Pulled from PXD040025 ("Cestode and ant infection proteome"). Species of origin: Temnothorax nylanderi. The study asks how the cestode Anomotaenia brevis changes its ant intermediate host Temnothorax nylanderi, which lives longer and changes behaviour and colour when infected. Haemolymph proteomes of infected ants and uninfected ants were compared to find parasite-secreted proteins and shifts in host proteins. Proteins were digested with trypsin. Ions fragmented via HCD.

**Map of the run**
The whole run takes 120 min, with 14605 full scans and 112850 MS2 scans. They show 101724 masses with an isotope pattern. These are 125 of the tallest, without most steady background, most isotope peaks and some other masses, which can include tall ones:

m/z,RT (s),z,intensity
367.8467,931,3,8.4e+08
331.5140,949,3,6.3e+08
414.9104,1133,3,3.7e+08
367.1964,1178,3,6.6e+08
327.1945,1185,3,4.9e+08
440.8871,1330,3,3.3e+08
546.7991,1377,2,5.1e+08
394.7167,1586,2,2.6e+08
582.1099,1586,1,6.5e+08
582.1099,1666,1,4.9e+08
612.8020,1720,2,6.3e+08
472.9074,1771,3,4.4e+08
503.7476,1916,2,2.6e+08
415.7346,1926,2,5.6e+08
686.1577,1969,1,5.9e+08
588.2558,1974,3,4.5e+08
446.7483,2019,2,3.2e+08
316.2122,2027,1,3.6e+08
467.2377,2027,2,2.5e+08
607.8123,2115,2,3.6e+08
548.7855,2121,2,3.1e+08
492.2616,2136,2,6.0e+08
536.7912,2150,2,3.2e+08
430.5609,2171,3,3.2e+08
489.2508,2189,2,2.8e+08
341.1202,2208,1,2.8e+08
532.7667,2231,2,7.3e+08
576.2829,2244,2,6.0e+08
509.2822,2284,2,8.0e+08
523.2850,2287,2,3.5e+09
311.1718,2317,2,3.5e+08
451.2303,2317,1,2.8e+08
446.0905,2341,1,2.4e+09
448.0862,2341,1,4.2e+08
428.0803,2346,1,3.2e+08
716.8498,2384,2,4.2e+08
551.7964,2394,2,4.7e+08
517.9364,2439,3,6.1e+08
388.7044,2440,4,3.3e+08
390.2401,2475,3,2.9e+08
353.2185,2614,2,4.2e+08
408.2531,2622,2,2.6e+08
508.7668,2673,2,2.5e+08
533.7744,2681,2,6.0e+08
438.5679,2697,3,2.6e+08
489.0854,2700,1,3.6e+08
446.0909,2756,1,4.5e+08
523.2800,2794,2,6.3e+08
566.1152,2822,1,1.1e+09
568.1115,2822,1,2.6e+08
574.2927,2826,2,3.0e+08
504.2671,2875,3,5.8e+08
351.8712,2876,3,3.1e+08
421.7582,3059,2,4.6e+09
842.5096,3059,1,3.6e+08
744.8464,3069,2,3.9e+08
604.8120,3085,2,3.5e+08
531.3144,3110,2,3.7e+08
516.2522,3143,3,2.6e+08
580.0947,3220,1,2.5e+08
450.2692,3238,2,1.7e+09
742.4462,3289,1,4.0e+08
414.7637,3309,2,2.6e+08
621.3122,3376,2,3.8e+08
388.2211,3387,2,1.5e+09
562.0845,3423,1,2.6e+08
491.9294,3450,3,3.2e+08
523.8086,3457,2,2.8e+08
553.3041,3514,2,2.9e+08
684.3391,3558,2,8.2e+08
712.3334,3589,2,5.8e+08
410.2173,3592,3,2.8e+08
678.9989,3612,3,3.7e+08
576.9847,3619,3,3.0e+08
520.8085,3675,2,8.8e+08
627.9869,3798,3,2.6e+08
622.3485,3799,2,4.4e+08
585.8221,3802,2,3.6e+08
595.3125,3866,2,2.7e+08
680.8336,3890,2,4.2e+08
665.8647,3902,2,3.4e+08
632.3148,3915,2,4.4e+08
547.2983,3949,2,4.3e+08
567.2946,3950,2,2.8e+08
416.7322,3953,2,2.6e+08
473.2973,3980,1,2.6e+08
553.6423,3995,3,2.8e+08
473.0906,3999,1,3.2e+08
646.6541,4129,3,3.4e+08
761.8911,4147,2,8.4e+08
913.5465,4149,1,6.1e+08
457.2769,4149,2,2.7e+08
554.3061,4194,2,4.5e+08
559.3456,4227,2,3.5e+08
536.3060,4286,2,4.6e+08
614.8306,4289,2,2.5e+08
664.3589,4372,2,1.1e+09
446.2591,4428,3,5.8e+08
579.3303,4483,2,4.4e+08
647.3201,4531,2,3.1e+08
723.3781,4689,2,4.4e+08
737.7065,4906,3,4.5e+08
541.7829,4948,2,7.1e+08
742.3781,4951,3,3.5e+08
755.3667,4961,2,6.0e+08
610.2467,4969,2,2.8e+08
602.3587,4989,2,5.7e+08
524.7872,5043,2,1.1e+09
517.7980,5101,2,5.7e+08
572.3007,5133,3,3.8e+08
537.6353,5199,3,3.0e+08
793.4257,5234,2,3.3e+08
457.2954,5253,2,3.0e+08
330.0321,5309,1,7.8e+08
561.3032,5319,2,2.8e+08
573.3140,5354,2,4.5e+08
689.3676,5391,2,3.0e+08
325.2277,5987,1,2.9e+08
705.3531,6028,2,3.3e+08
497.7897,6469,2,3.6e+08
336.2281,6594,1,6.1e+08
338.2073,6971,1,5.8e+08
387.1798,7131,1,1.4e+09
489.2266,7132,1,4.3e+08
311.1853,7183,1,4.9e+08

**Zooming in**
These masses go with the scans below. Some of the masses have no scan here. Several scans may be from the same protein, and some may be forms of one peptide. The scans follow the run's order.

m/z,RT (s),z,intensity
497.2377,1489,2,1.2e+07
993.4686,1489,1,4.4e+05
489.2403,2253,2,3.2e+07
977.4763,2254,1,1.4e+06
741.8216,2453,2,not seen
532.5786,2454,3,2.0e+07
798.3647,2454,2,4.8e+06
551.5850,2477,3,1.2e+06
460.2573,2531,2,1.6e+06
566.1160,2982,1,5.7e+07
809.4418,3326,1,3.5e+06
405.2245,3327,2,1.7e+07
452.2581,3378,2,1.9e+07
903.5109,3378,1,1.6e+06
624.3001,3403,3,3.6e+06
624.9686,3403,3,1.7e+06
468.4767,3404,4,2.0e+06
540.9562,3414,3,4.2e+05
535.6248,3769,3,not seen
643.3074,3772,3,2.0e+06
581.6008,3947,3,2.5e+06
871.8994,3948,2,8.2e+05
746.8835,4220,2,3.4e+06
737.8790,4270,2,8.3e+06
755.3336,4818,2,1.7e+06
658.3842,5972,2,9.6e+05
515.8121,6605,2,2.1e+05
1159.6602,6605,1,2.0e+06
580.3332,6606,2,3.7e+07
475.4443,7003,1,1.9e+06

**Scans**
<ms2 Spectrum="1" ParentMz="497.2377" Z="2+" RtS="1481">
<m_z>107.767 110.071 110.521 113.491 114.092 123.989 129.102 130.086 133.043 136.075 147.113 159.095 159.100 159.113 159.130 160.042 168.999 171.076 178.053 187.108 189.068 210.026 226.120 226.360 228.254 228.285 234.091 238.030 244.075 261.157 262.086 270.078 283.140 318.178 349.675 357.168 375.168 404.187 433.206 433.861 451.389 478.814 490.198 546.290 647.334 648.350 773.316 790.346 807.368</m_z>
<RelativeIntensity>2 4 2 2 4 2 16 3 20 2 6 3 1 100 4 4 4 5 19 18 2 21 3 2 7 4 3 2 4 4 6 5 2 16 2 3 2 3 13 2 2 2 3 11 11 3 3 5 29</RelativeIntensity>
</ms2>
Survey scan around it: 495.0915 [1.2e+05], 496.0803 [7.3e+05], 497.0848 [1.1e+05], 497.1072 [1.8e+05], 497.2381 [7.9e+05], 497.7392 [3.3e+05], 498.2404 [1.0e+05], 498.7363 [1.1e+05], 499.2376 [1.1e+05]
Fragment matches:
y_1 +K	147.11
y_2 +N	261.16
y_3 +G	318.18
y_4 +D	433.21
y_5 +L	546.29
y_6 +T	647.33
y_7 +C(+57.02)	807.37
y_7^2+	404.19
b_2 +SV	187.11
y_1-H2O	129.10
y_1-NH3	130.09
y_7-NH3	790.35
a_2	159.11
internal-C(+57.02)T-CO	234.09
internal-C(+57.02)T-H2O	244.08
internal-C(+57.02)T	262.09
internal-C(+57.02)TL	375.17
internal-C(+57.02)TLD	490.20
C(cam) immonium	133.04
Match: SVC(+57.02)TLDGNK [confident]
Protein: Fatty acid-binding protein, muscle (DBV15_02574, A0A4S2KC33, Temnothorax longispinosus)

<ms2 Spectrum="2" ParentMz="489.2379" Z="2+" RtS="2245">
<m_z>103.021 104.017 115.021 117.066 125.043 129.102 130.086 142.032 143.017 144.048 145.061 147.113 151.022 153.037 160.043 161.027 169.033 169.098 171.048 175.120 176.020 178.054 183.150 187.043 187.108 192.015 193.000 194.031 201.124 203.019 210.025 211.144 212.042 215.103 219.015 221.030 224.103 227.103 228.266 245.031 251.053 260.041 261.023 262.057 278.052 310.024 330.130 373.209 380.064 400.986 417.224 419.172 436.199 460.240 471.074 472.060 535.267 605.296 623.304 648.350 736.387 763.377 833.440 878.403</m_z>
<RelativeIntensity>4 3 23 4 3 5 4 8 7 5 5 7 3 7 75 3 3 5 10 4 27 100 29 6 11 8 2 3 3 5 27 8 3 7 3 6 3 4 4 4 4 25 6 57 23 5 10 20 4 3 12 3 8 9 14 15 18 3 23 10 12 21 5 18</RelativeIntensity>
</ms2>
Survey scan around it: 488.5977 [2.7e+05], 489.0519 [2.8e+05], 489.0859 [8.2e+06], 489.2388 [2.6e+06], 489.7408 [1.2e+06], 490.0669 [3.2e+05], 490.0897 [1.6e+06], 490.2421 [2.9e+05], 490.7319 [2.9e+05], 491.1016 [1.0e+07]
Fragment matches:
y_1 +R	175.12
y_3 +C(+57.02)T	436.20
y_4 +V	535.27
y_5 +I	648.35
y_6 +D	763.38
y_7 +D	878.40
b_2 +VD	215.10
b_3 +D	330.13
y_3-NH3	419.17
a_2	187.11
Match: VDDIVC(+57.02)TR [probable]
Protein: Fatty acid-binding protein, muscle (DBV15_02574, A0A4S2KC33, Temnothorax longispinosus)

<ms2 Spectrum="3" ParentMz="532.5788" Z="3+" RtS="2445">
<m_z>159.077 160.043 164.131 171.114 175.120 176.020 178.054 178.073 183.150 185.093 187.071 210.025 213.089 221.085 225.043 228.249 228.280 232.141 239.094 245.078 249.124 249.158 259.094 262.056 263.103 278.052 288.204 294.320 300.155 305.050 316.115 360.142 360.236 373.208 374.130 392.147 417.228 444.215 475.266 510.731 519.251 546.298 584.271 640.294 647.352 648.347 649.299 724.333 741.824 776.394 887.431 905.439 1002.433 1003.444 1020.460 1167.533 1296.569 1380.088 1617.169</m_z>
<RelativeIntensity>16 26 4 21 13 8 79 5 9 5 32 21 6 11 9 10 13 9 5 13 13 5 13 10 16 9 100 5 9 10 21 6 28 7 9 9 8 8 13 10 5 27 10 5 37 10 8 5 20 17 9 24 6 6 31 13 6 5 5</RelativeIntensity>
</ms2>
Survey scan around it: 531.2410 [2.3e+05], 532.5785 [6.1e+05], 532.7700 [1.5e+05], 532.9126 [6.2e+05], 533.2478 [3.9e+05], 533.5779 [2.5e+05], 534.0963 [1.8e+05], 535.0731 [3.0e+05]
Fragment matches:
y_3 +GRK	360.24
y_4 +D	475.27
y_5 +A	546.30
y_6 +T	647.35
y_7 +E	776.39
y_8 +E	905.44
y_9 +D	1020.46
y_9^2+	510.73
y_10 +F	1167.53
y_10^2+	584.27
y_11 +E	1296.57
y_13^2+ +GE	741.82
b_2 +LG	171.11
b_3 +E	300.16
y_8-H2O	887.43
y_8-H2O^2+	444.22
y_9-H2O	1002.43
y_9-NH3	1003.44
internal-GEE	316.12
internal-EET	360.14
internal-EFD	392.15
Match: LGEEFDEETADGRK [confident]
Protein: Fatty acid-binding protein, muscle (DBV15_02574, A0A4S2KC33, Temnothorax longispinosus)

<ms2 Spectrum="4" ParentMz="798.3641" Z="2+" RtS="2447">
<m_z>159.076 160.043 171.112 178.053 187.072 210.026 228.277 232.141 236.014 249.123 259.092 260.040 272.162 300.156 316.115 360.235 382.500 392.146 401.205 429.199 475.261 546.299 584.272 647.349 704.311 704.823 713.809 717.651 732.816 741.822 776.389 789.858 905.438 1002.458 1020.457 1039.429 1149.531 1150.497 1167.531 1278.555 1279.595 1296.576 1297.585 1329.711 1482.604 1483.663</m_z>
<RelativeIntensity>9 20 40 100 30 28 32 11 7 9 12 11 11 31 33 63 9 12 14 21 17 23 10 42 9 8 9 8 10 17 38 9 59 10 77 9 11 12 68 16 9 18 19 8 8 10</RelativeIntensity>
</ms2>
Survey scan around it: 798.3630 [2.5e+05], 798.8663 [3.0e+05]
Same neutral mass as scan 3, at another charge and at about the same time. The peaks in common include that scan's y_6, y_7, y_8, y_9, y_10, y_10^2+, y_11 and y_13^2+.
Fragment matches:
y_3 +GRK	360.24
y_4 +D	475.26
y_5 +A	546.30
y_6 +T	647.35
y_7 +E	776.39
y_8 +E	905.44
y_9 +D	1020.46
y_10 +F	1167.53
y_10^2+	584.27
y_11 +E	1296.58
y_13^2+ +GE	741.82
b_2 +LG	171.11
b_3 +E	300.16
b_4 +E	429.20
y_9-H2O	1002.46
y_10-H2O	1149.53
y_10-NH3	1150.50
y_11-H2O	1278.56
y_12-H2O^2+	704.31
y_13-H2O^2+	732.82
a_3	272.16
a_4	401.21
prec-NH3^2+	789.86
internal-GE-CO	159.08
internal-GE	187.07
internal-EE	259.09
internal-GEE	316.12
internal-EFD	392.15
y_11 M+1	1297.59
Match: LGEEFDEETADGRK [confident]
Protein: Fatty acid-binding protein, muscle (DBV15_02574, A0A4S2KC33, Temnothorax longispinosus)

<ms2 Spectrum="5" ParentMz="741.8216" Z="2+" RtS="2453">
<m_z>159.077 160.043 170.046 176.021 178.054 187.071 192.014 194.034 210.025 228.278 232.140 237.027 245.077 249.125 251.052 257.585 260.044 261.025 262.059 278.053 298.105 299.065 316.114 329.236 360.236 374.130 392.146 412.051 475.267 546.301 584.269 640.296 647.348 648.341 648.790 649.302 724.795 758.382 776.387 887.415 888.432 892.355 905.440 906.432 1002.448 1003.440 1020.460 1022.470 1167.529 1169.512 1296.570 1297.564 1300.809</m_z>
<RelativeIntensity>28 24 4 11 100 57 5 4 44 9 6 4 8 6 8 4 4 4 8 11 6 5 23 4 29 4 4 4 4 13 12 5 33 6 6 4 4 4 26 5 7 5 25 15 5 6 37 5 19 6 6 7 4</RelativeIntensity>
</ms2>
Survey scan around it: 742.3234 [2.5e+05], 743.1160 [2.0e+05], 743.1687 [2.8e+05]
Against scan 4, the neutral mass is about 113.09 Da lighter. Shared peaks include that scan's y_5, y_6, y_7, y_8, y_9, y_10, y_10^2+ and y_11. Shifted by that mass: scan 4's b_3 to 187.07 (b_2 here), b_4 to 316.11 (b_3 here).
Fragment matches:
y_3 +GRK	360.24
y_4 +D	475.27
y_5 +A	546.30
y_6 +T	647.35
y_7 +E	776.39
y_8 +E	905.44
y_9 +D	1020.46
y_10 +F	1167.53
y_10^2+	584.27
y_11 +E	1296.57
y_11^2+	648.79
b_2 +GE	187.07
b_3 +E	316.11
y_7-H2O	758.38
y_8-H2O	887.42
y_9-H2O	1002.45
y_9-NH3	1003.44
b_3-H2O	298.11
a_2	159.08
internal-DE	245.08
internal-EFD	392.15
y_11 M+1	1297.56
Match: GEEFDEETADGRK [confident]
Protein: Fatty acid-binding protein, muscle (DBV15_02574, A0A4S2KC33, Temnothorax longispinosus)

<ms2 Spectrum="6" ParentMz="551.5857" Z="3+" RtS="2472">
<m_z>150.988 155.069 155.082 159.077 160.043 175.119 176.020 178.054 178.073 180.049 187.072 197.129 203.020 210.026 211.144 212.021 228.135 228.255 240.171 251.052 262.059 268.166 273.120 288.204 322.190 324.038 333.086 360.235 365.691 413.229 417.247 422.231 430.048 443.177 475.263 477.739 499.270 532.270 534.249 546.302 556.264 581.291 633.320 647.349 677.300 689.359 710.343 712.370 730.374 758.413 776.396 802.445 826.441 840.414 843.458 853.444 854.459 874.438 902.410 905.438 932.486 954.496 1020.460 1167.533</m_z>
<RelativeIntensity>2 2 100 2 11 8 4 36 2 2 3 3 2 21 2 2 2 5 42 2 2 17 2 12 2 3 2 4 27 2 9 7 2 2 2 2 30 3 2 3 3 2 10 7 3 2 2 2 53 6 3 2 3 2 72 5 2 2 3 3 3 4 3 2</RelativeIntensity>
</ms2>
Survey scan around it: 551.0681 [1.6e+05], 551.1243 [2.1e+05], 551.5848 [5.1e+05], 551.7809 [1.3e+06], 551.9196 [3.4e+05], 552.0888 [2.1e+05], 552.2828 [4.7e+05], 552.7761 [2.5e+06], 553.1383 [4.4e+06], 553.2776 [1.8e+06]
Fragment matches:
y_3 +GRK	360.24
y_4 +D	475.26
y_5 +A	546.30
y_6 +T	647.35
y_7 +E	776.40
y_8 +E	905.44
y_9 +D	1020.46
y_10 +F	1167.53
b_2 +(+57.02)-LG	228.14
Match: (+57.02)-LGEEFDEETADGRK [unlikely] / LGEE(+57.02)FDEETADGRK [unlikely]
Protein: Fatty acid-binding protein, muscle (DBV15_02574, A0A4S2KC33, Temnothorax longispinosus), if the peptide is right

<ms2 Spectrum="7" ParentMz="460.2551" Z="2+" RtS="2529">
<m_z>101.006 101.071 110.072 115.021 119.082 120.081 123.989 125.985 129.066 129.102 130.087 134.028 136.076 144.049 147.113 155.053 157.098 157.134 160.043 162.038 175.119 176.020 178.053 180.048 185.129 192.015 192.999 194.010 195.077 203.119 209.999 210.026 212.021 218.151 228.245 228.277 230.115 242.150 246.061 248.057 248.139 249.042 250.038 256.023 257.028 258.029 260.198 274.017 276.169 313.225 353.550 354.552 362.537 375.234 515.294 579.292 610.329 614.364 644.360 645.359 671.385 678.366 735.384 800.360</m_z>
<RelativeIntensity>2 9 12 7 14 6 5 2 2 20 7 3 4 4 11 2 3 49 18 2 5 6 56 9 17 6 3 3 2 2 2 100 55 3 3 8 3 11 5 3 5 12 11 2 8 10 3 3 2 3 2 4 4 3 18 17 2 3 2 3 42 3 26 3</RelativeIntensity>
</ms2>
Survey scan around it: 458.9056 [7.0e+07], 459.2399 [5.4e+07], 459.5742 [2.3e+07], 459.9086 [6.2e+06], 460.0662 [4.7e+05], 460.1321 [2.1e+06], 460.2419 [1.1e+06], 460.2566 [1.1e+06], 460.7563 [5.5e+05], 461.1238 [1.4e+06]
Fragment matches:
y_1 +R	175.12
y_2 +T	276.17
y_3 +V	375.23
y_5 +GM(+15.99)	579.29
y_6 +V	678.37
y_7 +G	735.38
b_2 +AL	185.13
b_3 +G	242.15
y_5-CH4SO	515.29
y_6-CH4SO	614.36
y_7-CH4SO	671.39
a_2	157.13
Match: ALGVGM(+15.99)VTR [confident]
Protein: Fatty acid-binding protein, muscle (DBV15_02574, A0A4S2KC33, Temnothorax longispinosus)

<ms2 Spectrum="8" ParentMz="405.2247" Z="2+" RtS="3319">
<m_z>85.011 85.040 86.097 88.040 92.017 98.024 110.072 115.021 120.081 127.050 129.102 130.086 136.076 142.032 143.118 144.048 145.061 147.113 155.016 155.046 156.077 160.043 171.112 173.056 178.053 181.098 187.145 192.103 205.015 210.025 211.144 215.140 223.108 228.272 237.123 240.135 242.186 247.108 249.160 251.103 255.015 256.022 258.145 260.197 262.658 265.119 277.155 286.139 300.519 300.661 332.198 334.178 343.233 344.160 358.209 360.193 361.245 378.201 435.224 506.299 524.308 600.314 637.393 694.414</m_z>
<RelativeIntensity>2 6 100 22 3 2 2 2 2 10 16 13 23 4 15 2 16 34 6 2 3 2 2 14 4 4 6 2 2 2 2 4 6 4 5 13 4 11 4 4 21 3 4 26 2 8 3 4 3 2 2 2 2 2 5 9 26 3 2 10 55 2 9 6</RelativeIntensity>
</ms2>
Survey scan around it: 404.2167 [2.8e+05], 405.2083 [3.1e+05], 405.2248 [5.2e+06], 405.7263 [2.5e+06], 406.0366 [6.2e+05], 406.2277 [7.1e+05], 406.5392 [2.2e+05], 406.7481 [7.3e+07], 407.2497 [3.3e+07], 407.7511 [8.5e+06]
Fragment matches:
y_1 +K	147.11
y_2 +L	260.20
y_3 +T	361.25
y_4 +Y	524.31
y_4^2+	262.66
y_5 +L	637.39
y_6 +G	694.41
b_2 +DG	173.06
b_3 +L	286.14
y_1-H2O	129.10
y_1-NH3	130.09
y_2-H2O	242.19
y_3-H2O	343.23
y_4-H2O	506.30
b_2-H2O	155.05
a_1	88.04
a_2	145.06
a_3	258.15
internal-GL-CO	143.12
internal-GL	171.11
internal-TL-CO	187.15
internal-TL	215.14
internal-YT-CO	237.12
internal-YT-H2O	247.11
internal-LY-CO	249.16
internal-YT	265.12
internal-LY	277.16
internal-GLY	334.18
internal-LYT-H2O	360.19
internal-LYT	378.20
internal-GLYT	435.22
L/I immonium	86.10
Y immonium	136.08
Match: DGLYTLK [confident]
Protein: Fatty acid-binding protein, muscle (DBV15_02574, A0A4S2KC33, Temnothorax longispinosus)

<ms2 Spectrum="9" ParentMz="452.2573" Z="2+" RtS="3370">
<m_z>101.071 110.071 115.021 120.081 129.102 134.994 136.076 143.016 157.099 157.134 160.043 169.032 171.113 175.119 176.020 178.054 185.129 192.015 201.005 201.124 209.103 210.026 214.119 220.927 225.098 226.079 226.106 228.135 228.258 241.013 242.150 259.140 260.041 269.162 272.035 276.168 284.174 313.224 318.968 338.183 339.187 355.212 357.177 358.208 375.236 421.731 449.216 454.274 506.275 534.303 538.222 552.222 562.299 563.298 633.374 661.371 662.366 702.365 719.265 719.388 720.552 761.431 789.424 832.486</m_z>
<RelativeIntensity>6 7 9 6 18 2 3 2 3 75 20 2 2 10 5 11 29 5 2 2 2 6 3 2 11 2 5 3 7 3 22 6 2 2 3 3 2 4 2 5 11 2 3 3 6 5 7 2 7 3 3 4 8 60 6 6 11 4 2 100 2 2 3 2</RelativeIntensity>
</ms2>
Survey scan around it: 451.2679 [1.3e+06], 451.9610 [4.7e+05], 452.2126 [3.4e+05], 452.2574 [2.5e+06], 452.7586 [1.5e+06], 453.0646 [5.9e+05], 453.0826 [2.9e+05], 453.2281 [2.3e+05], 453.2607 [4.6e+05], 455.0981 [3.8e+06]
Against scan 7, the neutral mass is about 16.00 Da lighter. The peaks in common include that scan's b_2, b_3, y_1, y_2 and y_3. Shifted by that mass: scan 7's y_5 to 563.30, y_6 to 662.37, y_7 to 719.39.
Fragment matches:
y_1 +R	175.12
y_2 +T	276.17
y_3 +V	375.24
y_4 +M	506.28
y_5 +G	563.30
y_6 +V	662.37
y_7 +G	719.39
b_2 +AL	185.13
b_3 +G	242.15
y_2-NH3	259.14
y_3-NH3	358.21
y_7-NH3	702.37
a_2	157.13
internal-GV-CO	129.10
internal-GV	157.10
internal-LG	171.11
internal-VT	201.12
internal-GVG	214.12
Match: ALGVGMVTR [confident]
Protein: Fatty acid-binding protein, muscle (DBV15_02574, A0A4S2KC33, Temnothorax longispinosus)

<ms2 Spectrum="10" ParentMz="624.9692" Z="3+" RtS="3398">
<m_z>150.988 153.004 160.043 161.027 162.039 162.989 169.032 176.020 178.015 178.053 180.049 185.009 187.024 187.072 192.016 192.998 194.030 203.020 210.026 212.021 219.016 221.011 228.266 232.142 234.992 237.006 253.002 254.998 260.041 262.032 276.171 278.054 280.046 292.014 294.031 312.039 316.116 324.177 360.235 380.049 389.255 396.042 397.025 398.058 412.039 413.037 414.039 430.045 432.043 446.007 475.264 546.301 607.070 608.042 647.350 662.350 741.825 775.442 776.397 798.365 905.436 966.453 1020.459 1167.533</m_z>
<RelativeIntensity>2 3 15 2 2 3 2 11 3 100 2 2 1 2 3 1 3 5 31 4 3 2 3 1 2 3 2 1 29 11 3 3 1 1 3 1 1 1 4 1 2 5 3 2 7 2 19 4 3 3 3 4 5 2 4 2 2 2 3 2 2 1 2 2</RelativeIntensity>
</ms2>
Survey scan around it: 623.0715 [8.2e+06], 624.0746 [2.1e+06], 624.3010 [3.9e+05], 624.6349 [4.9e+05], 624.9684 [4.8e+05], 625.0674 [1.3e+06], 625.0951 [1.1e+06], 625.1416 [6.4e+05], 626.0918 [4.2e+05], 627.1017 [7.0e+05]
Fragment matches:
y_3 +GRK	360.24
y_4 +D	475.26
y_5 +A	546.30
y_6 +T	647.35
y_6^2+	324.18
y_7 +E	776.40
y_8 +E	905.44
y_9 +D	1020.46
y_10 +F	1167.53
y_13^2+ +GEE	741.83
y_14^2+ +L	798.37
b_2 +FK	276.17
b_3 +L	389.26
b_8	966.45
Match: FKLGEEFDEETADGRK at M+2 [probable]
Protein: Fatty acid-binding protein, muscle (DBV15_02574, A0A4S2KC33, Temnothorax longispinosus)

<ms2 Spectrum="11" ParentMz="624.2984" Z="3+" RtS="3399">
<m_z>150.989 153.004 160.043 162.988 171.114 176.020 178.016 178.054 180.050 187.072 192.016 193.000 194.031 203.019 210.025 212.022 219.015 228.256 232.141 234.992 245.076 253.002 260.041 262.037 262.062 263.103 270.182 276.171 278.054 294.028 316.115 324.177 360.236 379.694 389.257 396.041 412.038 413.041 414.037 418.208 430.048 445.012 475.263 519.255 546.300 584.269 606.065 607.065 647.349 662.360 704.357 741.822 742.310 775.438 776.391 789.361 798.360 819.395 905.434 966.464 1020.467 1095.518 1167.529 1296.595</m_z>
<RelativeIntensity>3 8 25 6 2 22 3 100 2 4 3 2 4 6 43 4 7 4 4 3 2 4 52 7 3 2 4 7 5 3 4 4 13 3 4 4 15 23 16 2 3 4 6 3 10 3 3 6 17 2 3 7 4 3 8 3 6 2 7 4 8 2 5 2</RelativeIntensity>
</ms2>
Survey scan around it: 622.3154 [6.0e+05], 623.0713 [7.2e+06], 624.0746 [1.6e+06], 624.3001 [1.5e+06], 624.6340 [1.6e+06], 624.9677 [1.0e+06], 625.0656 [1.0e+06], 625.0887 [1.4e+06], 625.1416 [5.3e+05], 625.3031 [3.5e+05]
Compared with scan 3, the neutral mass is about 275.16 Da heavier. Recurring here: that scan's y_5, y_6, y_7, y_8, y_9, y_10, y_10^2+ and y_13^2+.
Fragment matches:
y_3 +GRK	360.24
y_4 +D	475.26
y_5 +A	546.30
y_6 +T	647.35
y_6^2+	324.18
y_7 +E	776.39
y_8 +E	905.43
y_9 +D	1020.47
y_10 +F	1167.53
y_10^2+	584.27
y_13^2+ +GEE	741.82
y_14^2+ +L	798.36
b_2 +FK	276.17
b_3 +L	389.26
b_6 +GEE	704.36
b_8 +FD	966.46
y_7-H2O^2+	379.69
y_14-H2O^2+	789.36
internal-GEE	316.12
Match: FKLGEEFDEETADGRK [confident]
Protein: Fatty acid-binding protein, muscle (DBV15_02574, A0A4S2KC33, Temnothorax longispinosus)

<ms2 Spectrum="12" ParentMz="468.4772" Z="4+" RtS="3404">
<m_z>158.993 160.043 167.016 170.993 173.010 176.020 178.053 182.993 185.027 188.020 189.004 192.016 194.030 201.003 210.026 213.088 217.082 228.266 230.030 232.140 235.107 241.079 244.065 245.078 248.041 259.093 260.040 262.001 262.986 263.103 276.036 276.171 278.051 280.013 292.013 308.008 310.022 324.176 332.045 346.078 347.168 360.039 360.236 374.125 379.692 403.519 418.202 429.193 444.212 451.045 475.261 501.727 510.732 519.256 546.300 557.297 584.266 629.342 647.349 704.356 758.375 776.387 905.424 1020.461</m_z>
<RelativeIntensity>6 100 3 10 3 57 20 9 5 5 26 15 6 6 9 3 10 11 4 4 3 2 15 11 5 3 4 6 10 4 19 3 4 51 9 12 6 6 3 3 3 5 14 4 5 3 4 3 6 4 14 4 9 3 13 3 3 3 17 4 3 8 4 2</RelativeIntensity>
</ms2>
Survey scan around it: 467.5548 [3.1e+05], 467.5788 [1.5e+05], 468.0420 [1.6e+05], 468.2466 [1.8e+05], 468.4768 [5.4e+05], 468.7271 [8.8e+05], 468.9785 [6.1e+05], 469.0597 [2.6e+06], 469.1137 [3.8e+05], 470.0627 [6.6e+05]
Same neutral mass as scan 11, in a different charge state and at about the same time. Recurring here: that scan's y_4, y_5, y_6, y_6^2+, y_7, y_8, y_9 and y_10^2+.
Fragment matches:
y_3 +GRK	360.24
y_4 +D	475.26
y_5 +A	546.30
y_6 +T	647.35
y_6^2+	324.18
y_7 +E	776.39
y_8 +E	905.42
y_9 +D	1020.46
y_9^2+	510.73
y_10^2+ +F	584.27
b_2 +FK	276.17
b_6	704.36
y_6-H2O	629.34
y_7-H2O	758.38
y_7-H2O^2+	379.69
y_8-H2O^2+	444.21
y_9-H2O^2+	501.73
Match: FKLGEEFDEETADGRK [confident]
Protein: Fatty acid-binding protein, muscle (DBV15_02574, A0A4S2KC33, Temnothorax longispinosus)

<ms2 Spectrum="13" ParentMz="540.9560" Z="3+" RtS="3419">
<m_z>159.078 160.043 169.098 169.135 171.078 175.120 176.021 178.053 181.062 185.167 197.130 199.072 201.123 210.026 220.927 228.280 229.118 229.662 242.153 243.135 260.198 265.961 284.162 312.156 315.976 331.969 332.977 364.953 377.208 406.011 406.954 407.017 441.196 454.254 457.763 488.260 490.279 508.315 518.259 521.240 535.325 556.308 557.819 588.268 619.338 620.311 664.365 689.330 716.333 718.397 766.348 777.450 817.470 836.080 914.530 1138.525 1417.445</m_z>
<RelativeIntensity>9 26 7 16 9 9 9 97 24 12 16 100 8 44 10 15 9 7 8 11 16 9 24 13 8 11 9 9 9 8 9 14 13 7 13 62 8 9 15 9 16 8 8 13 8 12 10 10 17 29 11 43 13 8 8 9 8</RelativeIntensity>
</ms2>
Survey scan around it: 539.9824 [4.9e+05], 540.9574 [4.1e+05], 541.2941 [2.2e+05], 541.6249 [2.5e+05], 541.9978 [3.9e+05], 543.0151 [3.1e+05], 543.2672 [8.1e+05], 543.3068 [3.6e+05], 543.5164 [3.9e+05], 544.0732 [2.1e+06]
Fragment matches:
y_3 +TEK	377.21
y_4 +L	490.28
y_5 +E	619.34
y_6 +V	718.40
y_7 +V	817.47
y_8 +P	914.53
y_8^2+	457.76
b_5	521.24
b_6 +V	620.31
y_13-H2O^2+	664.37
b_6-CH4SO	556.31
b_7-H2O	689.33
Match: KM(+15.99)GSTVSPVVELTEK [probable]
Protein: Fatty acid-binding protein, muscle (DBV15_02574, A0A4S2KC33, Temnothorax longispinosus)

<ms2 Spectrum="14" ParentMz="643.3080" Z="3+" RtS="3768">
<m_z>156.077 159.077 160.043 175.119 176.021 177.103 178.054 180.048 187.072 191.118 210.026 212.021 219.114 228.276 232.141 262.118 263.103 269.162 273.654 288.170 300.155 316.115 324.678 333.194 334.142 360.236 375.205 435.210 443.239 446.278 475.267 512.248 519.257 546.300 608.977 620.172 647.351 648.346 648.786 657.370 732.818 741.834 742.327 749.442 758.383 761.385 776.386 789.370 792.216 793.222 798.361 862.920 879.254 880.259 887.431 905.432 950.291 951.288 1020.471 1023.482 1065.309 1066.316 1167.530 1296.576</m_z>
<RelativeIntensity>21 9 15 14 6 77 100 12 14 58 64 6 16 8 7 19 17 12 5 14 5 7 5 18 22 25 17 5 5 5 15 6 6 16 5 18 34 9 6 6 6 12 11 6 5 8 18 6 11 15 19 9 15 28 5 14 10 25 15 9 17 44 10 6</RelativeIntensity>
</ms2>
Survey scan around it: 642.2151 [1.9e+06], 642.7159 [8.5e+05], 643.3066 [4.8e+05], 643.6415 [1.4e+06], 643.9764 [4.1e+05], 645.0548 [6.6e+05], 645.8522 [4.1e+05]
Compared with scan 12, the neutral mass is about 57.02 Da heavier. Shared peaks include scan 12's y_3, y_4, y_5, y_6, y_7, y_8 and y_9. Moved by the same mass: scan 12's b_2 to 333.19, b_6 to 761.39.
Fragment matches:
y_3 +GRK	360.24
y_4 +D	475.27
y_5 +A	546.30
y_5^2+	273.65
y_6 +T	647.35
y_7 +E	776.39
y_8 +E	905.43
y_9 +D	1020.47
y_10 +F	1167.53
y_11 +E	1296.58
y_11^2+	648.79
y_13^2+ +GE	741.83
y_14^2+ +L	798.36
b_2 +(+57.02)-FK	333.19
b_3 +L	446.28
b_6 +GEE	761.39
b_8 +FD	1023.48
b_8^2+	512.25
y_7-H2O	758.38
y_8-H2O	887.43
y_13-H2O^2+	732.82
y_14-H2O^2+	789.37
a_1	177.10
internal-LGE	300.16
internal-GEE	316.12
Match: (+57.02)-FKLGEEFDEETADGRK [likely] / FK(+57.02)LGEEFDEETADGRK [unlikely]
Protein: Fatty acid-binding protein, muscle (DBV15_02574, A0A4S2KC33, Temnothorax longispinosus), if the peptide is right

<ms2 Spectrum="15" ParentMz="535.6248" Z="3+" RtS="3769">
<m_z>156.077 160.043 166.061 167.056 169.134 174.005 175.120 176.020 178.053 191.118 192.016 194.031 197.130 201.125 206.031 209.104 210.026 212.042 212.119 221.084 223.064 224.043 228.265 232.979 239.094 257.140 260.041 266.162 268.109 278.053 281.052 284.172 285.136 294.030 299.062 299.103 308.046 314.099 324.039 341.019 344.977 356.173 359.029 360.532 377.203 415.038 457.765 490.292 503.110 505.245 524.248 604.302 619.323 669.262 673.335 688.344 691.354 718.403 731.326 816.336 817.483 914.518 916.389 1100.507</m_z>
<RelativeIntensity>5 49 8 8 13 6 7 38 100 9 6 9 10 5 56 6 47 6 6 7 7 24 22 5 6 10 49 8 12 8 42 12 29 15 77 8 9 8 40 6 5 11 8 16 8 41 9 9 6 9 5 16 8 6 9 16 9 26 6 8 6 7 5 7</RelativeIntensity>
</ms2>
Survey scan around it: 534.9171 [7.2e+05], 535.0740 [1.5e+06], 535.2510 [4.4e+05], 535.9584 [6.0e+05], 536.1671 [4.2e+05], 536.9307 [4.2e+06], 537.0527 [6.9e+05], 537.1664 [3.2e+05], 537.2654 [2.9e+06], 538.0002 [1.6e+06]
Relative to scan 13, this peptide measures about 15.99 Da lighter. Shared peaks include scan 13's y_3, y_5, y_6, y_8 and y_8^2+. Shifted by that mass: that scan's b_5 to 505.25, b_6 to 604.30.
Fragment matches:
y_3 +TEK	377.20
y_4 +L	490.29
y_5 +E	619.32
y_6 +V	718.40
y_8 +PV	914.52
y_8^2+	457.77
b_5	505.25
b_6 +V	604.30
b_7 +S	691.35
b_7-H2O	673.34
Match: KMGSTVSPVVELTEK [probable]
Protein: Fatty acid-binding protein, muscle (DBV15_02574, A0A4S2KC33, Temnothorax longispinosus)

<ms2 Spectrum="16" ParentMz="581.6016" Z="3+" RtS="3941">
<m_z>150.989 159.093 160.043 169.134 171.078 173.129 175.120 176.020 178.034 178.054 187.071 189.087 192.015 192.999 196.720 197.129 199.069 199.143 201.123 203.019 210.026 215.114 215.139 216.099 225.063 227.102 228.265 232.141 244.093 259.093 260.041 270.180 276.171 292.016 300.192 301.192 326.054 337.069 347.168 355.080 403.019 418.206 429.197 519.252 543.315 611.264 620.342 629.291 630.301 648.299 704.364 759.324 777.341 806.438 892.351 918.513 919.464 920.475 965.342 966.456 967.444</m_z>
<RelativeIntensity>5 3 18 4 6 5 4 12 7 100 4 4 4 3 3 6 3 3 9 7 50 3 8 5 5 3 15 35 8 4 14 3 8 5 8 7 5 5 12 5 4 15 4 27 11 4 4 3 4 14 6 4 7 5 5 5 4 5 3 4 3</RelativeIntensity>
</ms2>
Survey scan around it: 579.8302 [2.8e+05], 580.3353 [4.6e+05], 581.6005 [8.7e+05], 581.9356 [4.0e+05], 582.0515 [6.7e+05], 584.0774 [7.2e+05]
Against scan 11, the neutral mass is about 128.09 Da lighter. Recurring here: that scan's b_2, b_6 and b_8. Shifted by that mass: that scan's y_3 to 232.14 (y_2 here), y_4 to 347.17 (y_3 here), y_5 to 418.21 (y_4 here), y_6 to 519.25 (y_5 here), y_7 to 648.30 (y_6 here).
Fragment matches:
y_1 +R	175.12
y_2 +G	232.14
y_3 +D	347.17
y_4 +A	418.21
y_5 +T	519.25
y_6 +E	648.30
y_7 +E	777.34
y_8 +D	892.35
b_2 +FK	276.17
b_6	704.36
b_8 +FD	966.46
y_2-NH3	215.11
y_7-H2O	759.32
internal-ADG	244.09
internal-LGEE	429.20
Match: FKLGEEFDEETADGR [confident]
Protein: Fatty acid-binding protein, muscle (DBV15_02574, A0A4S2KC33, Temnothorax longispinosus)

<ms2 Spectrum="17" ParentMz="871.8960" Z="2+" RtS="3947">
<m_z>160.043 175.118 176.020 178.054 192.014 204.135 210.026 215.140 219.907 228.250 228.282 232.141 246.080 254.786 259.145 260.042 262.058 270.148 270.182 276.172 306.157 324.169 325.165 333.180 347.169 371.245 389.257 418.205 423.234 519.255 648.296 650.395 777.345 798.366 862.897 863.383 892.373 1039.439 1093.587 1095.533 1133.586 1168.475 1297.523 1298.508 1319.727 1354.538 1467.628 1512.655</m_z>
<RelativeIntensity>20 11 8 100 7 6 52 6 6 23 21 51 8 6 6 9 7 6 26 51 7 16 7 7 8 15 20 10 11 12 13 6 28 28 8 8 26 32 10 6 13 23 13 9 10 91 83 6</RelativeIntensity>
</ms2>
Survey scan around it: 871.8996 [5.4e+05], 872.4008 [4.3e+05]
The same neutral mass as scan 16, at another charge and at about the same time. Recurring here: scan 16's b_2, y_1, y_2, y_3, y_4, y_5, y_6 and y_7.
Fragment matches:
y_1 +R	175.12
y_2 +G	232.14
y_3 +D	347.17
y_4 +A	418.21
y_5 +T	519.26
y_6 +E	648.30
y_7 +E	777.35
y_8 +D	892.37
y_9 +F	1039.44
y_10 +E	1168.48
y_11 +E	1297.52
y_12 +G	1354.54
y_13 +L	1467.63
y_14^2+ +K	798.37
b_2 +FK	276.17
b_3 +L	389.26
b_2-NH3	259.15
b_3-H2O	371.25
prec-H2O^2+	862.90
prec-NH3^2+	863.38
Match: FKLGEEFDEETADGR [confident]
Protein: Fatty acid-binding protein, muscle (DBV15_02574, A0A4S2KC33, Temnothorax longispinosus)

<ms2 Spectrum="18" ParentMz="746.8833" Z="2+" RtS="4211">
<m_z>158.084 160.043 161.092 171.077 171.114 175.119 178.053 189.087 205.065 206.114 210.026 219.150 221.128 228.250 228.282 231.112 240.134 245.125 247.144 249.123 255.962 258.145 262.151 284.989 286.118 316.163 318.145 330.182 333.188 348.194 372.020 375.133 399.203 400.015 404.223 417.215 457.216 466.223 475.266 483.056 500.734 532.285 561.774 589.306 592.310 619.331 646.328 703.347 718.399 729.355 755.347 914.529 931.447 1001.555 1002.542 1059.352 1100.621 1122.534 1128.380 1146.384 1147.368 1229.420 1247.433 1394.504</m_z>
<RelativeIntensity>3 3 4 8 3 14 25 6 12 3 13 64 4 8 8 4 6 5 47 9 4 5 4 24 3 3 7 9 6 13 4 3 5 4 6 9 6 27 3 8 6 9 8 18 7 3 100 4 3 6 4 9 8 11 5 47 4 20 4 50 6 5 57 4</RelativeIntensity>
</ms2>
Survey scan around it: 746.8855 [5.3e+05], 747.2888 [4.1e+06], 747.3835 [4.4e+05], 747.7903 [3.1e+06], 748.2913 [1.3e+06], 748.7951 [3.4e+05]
Against scan 13, this peptide measures about 128.09 Da lighter. Recurring here: that scan's y_5, y_6 and y_8.
Fragment matches:
y_5	619.33
y_6 +V	718.40
y_8 +PV	914.53
y_9 +S	1001.56
y_10 +V	1100.62
b_2 +M(+15.99)G	205.07
y_2-H2O	258.15
b_4-H2O	375.13
Match: M(+15.99)GSTVSPVVELTEK [probable]
Protein: Fatty acid-binding protein, muscle (DBV15_02574, A0A4S2KC33, Temnothorax longispinosus)

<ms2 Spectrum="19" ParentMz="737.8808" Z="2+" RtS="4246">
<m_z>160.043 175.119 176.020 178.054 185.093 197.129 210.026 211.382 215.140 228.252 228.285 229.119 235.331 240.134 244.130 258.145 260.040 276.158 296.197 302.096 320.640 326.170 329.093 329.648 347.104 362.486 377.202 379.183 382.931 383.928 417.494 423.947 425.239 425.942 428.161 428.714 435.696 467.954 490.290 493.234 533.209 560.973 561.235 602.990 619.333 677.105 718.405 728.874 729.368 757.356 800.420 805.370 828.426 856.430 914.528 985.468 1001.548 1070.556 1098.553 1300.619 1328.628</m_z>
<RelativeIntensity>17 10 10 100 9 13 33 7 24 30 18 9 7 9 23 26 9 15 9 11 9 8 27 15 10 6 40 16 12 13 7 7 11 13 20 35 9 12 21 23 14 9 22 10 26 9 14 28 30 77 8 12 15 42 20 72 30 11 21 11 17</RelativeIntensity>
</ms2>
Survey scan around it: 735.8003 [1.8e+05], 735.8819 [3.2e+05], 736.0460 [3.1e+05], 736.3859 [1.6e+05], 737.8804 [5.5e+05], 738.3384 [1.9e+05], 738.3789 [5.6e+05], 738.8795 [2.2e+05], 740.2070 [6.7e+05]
Fragment matches:
y_2 +EK	276.16
y_3 +T	377.20
y_4 +L	490.29
y_5 +E	619.33
y_6 +V	718.41
y_8 +PV	914.53
y_9 +S	1001.55
b_6	561.24
b_8 +PV	757.36
b_9 +V	856.43
b_10 +E	985.47
b_11 +L	1098.55
b_13 +TE	1328.63
y_2-H2O	258.15
a_9	828.43
a_11	1070.56
prec-H2O^2+	728.87
prec-NH3^2+	729.37
internal-SP	185.09
internal-PV	197.13
internal-LT	215.14
internal-VE	229.12
internal-PVV	296.20
internal-PVVE	425.24
Match: M(+15.99)GS(-18.01)TVSPVVELTEK [possible] / M(+15.99)GST(-18.01)VSPVVELTEK [possible]
Protein: Fatty acid-binding protein, muscle (DBV15_02574, A0A4S2KC33, Temnothorax longispinosus)

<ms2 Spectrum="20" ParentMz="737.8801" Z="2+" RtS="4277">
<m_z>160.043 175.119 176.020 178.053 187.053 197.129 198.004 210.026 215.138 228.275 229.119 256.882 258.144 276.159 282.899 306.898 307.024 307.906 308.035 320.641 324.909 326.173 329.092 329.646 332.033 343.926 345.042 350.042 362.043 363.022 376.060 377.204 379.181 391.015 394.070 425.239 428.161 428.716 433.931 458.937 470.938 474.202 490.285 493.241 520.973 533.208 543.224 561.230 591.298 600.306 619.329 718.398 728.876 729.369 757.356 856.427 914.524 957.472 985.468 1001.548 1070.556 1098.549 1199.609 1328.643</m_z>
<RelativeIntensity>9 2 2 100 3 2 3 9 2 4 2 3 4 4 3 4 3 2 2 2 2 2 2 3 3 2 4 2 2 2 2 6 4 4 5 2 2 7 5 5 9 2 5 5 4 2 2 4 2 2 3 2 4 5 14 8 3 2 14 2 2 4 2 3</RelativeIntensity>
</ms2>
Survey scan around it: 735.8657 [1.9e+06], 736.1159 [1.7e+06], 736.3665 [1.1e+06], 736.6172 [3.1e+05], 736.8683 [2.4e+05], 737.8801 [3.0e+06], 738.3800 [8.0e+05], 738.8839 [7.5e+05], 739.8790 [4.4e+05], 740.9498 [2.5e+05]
Fragment matches:
y_2 +EK	276.16
y_3 +T	377.20
y_4 +L	490.29
y_5 +E	619.33
y_6 +V	718.40
y_8 +PV	914.52
y_9 +S	1001.55
b_5	474.20
b_6 +S	561.23
b_8 +PV	757.36
b_9 +V	856.43
b_10 +E	985.47
b_11 +L	1098.55
b_12 +T	1199.61
b_13 +E	1328.64
y_2-H2O	258.14
b_2-H2O	187.05
b_6-H2O	543.22
a_10	957.47
a_11	1070.56
prec-H2O^2+	728.88
prec-NH3^2+	729.37
internal-PVVE	425.24
Match: M(+15.99)GS(-18.01)TVSPVVELTEK [possible] / M(+15.99)GST(-18.01)VSPVVELTEK [unlikely]
Protein: Fatty acid-binding protein, muscle (DBV15_02574, A0A4S2KC33, Temnothorax longispinosus), if the peptide is right

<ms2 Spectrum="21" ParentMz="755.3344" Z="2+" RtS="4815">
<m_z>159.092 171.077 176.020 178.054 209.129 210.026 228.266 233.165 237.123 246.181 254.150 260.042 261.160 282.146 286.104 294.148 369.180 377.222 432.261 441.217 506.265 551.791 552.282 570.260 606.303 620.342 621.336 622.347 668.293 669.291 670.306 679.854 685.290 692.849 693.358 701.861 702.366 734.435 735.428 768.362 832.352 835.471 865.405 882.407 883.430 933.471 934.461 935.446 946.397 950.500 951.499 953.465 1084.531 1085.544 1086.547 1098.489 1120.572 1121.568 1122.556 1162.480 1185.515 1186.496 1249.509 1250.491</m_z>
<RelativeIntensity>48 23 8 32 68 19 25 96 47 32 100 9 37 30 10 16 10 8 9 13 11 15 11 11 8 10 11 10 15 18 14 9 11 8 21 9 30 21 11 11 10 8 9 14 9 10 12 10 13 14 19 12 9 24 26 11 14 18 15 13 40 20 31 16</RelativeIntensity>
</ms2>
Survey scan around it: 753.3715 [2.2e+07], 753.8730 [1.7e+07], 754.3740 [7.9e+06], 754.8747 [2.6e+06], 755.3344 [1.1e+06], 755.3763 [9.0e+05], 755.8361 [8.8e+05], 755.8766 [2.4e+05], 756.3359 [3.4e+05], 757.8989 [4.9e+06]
Fragment matches:
y_2 +M(+15.99)K	294.15
y_3 +F	441.22
y_4 +E	570.26
y_5 +D	685.29
y_6 +F	832.35
y_7 +N	946.40
y_9 +SE	1162.48
y_10 +S	1249.51
b_2 +LF	261.16
y_3-CH4SO	377.22
y_4-CH4SO	506.27
y_6-CH4SO	768.36
a_2	233.17
Match: LFSSENFDEFM(+15.99)K [confident]
Protein: a variant or close relative of Fatty acid-binding protein, muscle (DBV15_02574, A0A4S2KC33, Temnothorax longispinosus)

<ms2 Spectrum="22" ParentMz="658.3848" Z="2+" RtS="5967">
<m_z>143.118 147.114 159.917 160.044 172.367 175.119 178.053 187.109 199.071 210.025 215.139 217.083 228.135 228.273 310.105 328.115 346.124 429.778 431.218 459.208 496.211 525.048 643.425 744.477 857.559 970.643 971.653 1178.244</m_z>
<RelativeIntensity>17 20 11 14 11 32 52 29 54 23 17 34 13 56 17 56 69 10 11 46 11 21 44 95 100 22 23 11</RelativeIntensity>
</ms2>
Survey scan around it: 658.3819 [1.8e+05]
Fragment matches:
y_1 +R	175.12
y_6	643.43
y_7 +T	744.48
y_8 +L	857.56
y_9 +I	970.64
b_2 +(+42.01)-SS	217.08
b_3 +E	346.12
b_4 +I	459.21
b_2-H2O	199.07
b_3-H2O	328.12
a_4	431.22
internal-LT	215.14
y_9 M+1	971.65
Match: (+42.01)-SSEILTGLLGKR [confident]
Protein: Fatty acid-binding protein, muscle (DBV15_02574, A0A4S2KC33, Temnothorax longispinosus)

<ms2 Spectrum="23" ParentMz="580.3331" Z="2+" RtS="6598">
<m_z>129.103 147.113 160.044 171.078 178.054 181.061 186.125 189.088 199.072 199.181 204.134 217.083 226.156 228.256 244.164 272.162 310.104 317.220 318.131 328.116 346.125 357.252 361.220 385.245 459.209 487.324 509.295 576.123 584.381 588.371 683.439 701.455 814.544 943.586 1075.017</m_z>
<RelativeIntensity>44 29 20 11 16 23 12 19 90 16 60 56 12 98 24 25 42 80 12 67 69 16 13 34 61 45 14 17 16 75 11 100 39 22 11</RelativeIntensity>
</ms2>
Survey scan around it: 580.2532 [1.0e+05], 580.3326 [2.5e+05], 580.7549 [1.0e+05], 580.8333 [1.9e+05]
Relative to scan 22, the neutral mass is about 156.10 Da lighter. The peaks in common include that scan's b_2, b_3 and b_4. Moved by the same mass: that scan's y_6 to 487.32 (y_5 here), y_7 to 588.37 (y_6 here), y_8 to 701.46 (y_7 here), y_9 to 814.54 (y_8 here).
Fragment matches:
y_1 +K	147.11
y_2 +G	204.13
y_3 +L	317.22
y_5 +GL	487.32
y_5^2+	244.16
y_6 +T	588.37
y_7 +L	701.46
y_8 +I	814.54
y_9 +E	943.59
b_2 +(+42.01)-SS	217.08
b_3 +E	346.13
b_4 +I	459.21
y_1-H2O	129.10
y_2-H2O	186.13
y_7-H2O	683.44
b_2-H2O	199.07
b_3-H2O	328.12
a_2	189.09
a_3	318.13
internal-LTG	272.16
internal-ILTG	385.25
Match: (+42.01)-SSEILTGLLGK [confident]
Protein: Fatty acid-binding protein, muscle (DBV15_02574, A0A4S2KC33, Temnothorax longispinosus)

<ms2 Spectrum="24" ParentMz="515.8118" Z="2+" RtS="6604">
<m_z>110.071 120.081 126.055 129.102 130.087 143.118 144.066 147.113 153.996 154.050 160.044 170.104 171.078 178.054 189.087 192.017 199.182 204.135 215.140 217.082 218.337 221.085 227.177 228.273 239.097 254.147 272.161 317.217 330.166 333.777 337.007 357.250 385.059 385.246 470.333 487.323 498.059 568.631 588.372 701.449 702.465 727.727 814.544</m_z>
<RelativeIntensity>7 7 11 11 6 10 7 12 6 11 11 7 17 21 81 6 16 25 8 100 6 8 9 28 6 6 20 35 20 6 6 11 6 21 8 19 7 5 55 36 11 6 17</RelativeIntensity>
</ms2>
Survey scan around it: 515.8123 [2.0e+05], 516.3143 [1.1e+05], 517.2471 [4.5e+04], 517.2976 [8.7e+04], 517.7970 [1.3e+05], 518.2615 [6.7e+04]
Compared with scan 23, this peptide measures about 129.04 Da lighter. The two peak together, so the shorter may have broken off the longer in the ion source. Shared peaks include that scan's y_1, y_2, y_3, y_5, y_6, y_7 and y_8. Moved by the same mass: that scan's b_3 to 217.08 (b_2 here), b_4 to 330.17 (b_3 here).
Fragment matches:
y_1 +K	147.11
y_2 +G	204.14
y_3 +L	317.22
y_5 +GL	487.32
y_6 +T	588.37
y_7 +L	701.45
y_8 +I	814.54
b_2 +SE	217.08
b_3 +I	330.17
y_1-H2O	129.10
y_1-NH3	130.09
a_2	189.09
internal-IL-CO	199.18
internal-LT	215.14
internal-IL	227.18
internal-LTG	272.16
internal-ILTG	385.25
Match: SEILTGLLGK [confident]
Protein: Fatty acid-binding protein, muscle (DBV15_02574, A0A4S2KC33, Temnothorax longispinosus)

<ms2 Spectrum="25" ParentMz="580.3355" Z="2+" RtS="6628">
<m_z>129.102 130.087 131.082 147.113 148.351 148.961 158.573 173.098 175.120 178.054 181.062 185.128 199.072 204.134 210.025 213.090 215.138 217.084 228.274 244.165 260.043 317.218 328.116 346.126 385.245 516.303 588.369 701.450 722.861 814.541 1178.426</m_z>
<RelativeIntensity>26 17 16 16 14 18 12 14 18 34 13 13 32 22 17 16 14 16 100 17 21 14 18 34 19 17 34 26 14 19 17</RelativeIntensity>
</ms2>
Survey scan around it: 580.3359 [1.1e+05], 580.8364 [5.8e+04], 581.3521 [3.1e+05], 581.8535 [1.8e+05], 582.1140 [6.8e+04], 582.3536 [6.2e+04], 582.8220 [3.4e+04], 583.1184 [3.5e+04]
The same precursor as scan 23. The peaks in common include that scan's b_3, y_1, y_2, y_3, y_5^2+, y_6, y_7 and y_8.
Fragment matches:
y_1 +K	147.11
y_2 +G	204.13
y_3 +L	317.22
y_5^2+ +GL	244.17
y_6 +T	588.37
y_7 +L	701.45
y_8 +I	814.54
b_2 +(+42.01)-SS	217.08
b_3 +E	346.13
y_1-H2O	129.10
y_1-NH3	130.09
b_2-H2O	199.07
b_3-H2O	328.12
internal-ILTG	385.25
Match: (+42.01)-SSEILTGLLGK [confident]
Protein: Fatty acid-binding protein, muscle (DBV15_02574, A0A4S2KC33, Temnothorax longispinosus)

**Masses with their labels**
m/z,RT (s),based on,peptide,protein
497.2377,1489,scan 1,SVC(+57.02)TLDGNK,"Fatty acid-binding protein, muscle (A0A4S2KC33)"
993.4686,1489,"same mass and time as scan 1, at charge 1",SVC(+57.02)TLDGNK,"Fatty acid-binding protein, muscle (A0A4S2KC33)"
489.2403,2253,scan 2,VDDIVC(+57.02)TR,"Fatty acid-binding protein, muscle (A0A4S2KC33)"
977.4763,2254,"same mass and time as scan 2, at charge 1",VDDIVC(+57.02)TR,"Fatty acid-binding protein, muscle (A0A4S2KC33)"
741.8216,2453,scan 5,GEEFDEETADGRK,"Fatty acid-binding protein, muscle (A0A4S2KC33)"
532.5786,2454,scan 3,LGEEFDEETADGRK,"Fatty acid-binding protein, muscle (A0A4S2KC33)"
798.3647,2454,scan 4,LGEEFDEETADGRK,"Fatty acid-binding protein, muscle (A0A4S2KC33)"
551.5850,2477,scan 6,(+57.02)-LGEEFDEETADGRK (only a guess),"Fatty acid-binding protein, muscle (A0A4S2KC33), if the peptide is right"
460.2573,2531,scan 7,ALGVGM(+15.99)VTR,"Fatty acid-binding protein, muscle (A0A4S2KC33)"
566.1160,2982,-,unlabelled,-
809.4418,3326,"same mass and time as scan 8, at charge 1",DGLYTLK,"Fatty acid-binding protein, muscle (A0A4S2KC33)"
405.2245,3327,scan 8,DGLYTLK,"Fatty acid-binding protein, muscle (A0A4S2KC33)"
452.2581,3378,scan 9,ALGVGMVTR,"Fatty acid-binding protein, muscle (A0A4S2KC33)"
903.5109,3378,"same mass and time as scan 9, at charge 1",ALGVGMVTR,"Fatty acid-binding protein, muscle (A0A4S2KC33)"
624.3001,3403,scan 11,FKLGEEFDEETADGRK,"Fatty acid-binding protein, muscle (A0A4S2KC33)"
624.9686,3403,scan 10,FKLGEEFDEETADGRK at M+2,"Fatty acid-binding protein, muscle (A0A4S2KC33)"
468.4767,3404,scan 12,FKLGEEFDEETADGRK,"Fatty acid-binding protein, muscle (A0A4S2KC33)"
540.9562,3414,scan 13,KM(+15.99)GSTVSPVVELTEK,"Fatty acid-binding protein, muscle (A0A4S2KC33)"
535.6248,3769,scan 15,KMGSTVSPVVELTEK,"Fatty acid-binding protein, muscle (A0A4S2KC33)"
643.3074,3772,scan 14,(+57.02)-FKLGEEFDEETADGRK (uncertain),"Fatty acid-binding protein, muscle (A0A4S2KC33), if the peptide is right"
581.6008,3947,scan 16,FKLGEEFDEETADGR,"Fatty acid-binding protein, muscle (A0A4S2KC33)"
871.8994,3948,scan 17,FKLGEEFDEETADGR,"Fatty acid-binding protein, muscle (A0A4S2KC33)"
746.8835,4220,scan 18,M(+15.99)GSTVSPVVELTEK,"Fatty acid-binding protein, muscle (A0A4S2KC33)"
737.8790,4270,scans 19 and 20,M(+15.99)GS(-18.01)TVSPVVELTEK (site uncertain),"Fatty acid-binding protein, muscle (A0A4S2KC33)"
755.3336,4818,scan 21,LFSSENFDEFM(+15.99)K,"a variant or close relative of Fatty acid-binding protein, muscle (A0A4S2KC33)"
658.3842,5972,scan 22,(+42.01)-SSEILTGLLGKR,"Fatty acid-binding protein, muscle (A0A4S2KC33)"
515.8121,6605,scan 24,SEILTGLLGK,"Fatty acid-binding protein, muscle (A0A4S2KC33)"
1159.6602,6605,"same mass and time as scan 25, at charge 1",(+42.01)-SSEILTGLLGK,"Fatty acid-binding protein, muscle (A0A4S2KC33)"
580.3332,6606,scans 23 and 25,(+42.01)-SSEILTGLLGK,"Fatty acid-binding protein, muscle (A0A4S2KC33)"
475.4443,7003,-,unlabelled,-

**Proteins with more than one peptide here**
- Scans 1, 2, 3, 4, 5, 7, 8, 9, 10, 11, 12, 13, 15, 16, 17, 18, 19, 21, 22, 23, 24 and 25: 14 peptides of Fatty acid-binding protein, muscle (DBV15_02574, A0A4S2KC33, Temnothorax longispinosus) or of its close relatives. Scans 6, 14 and 20 may belong here too.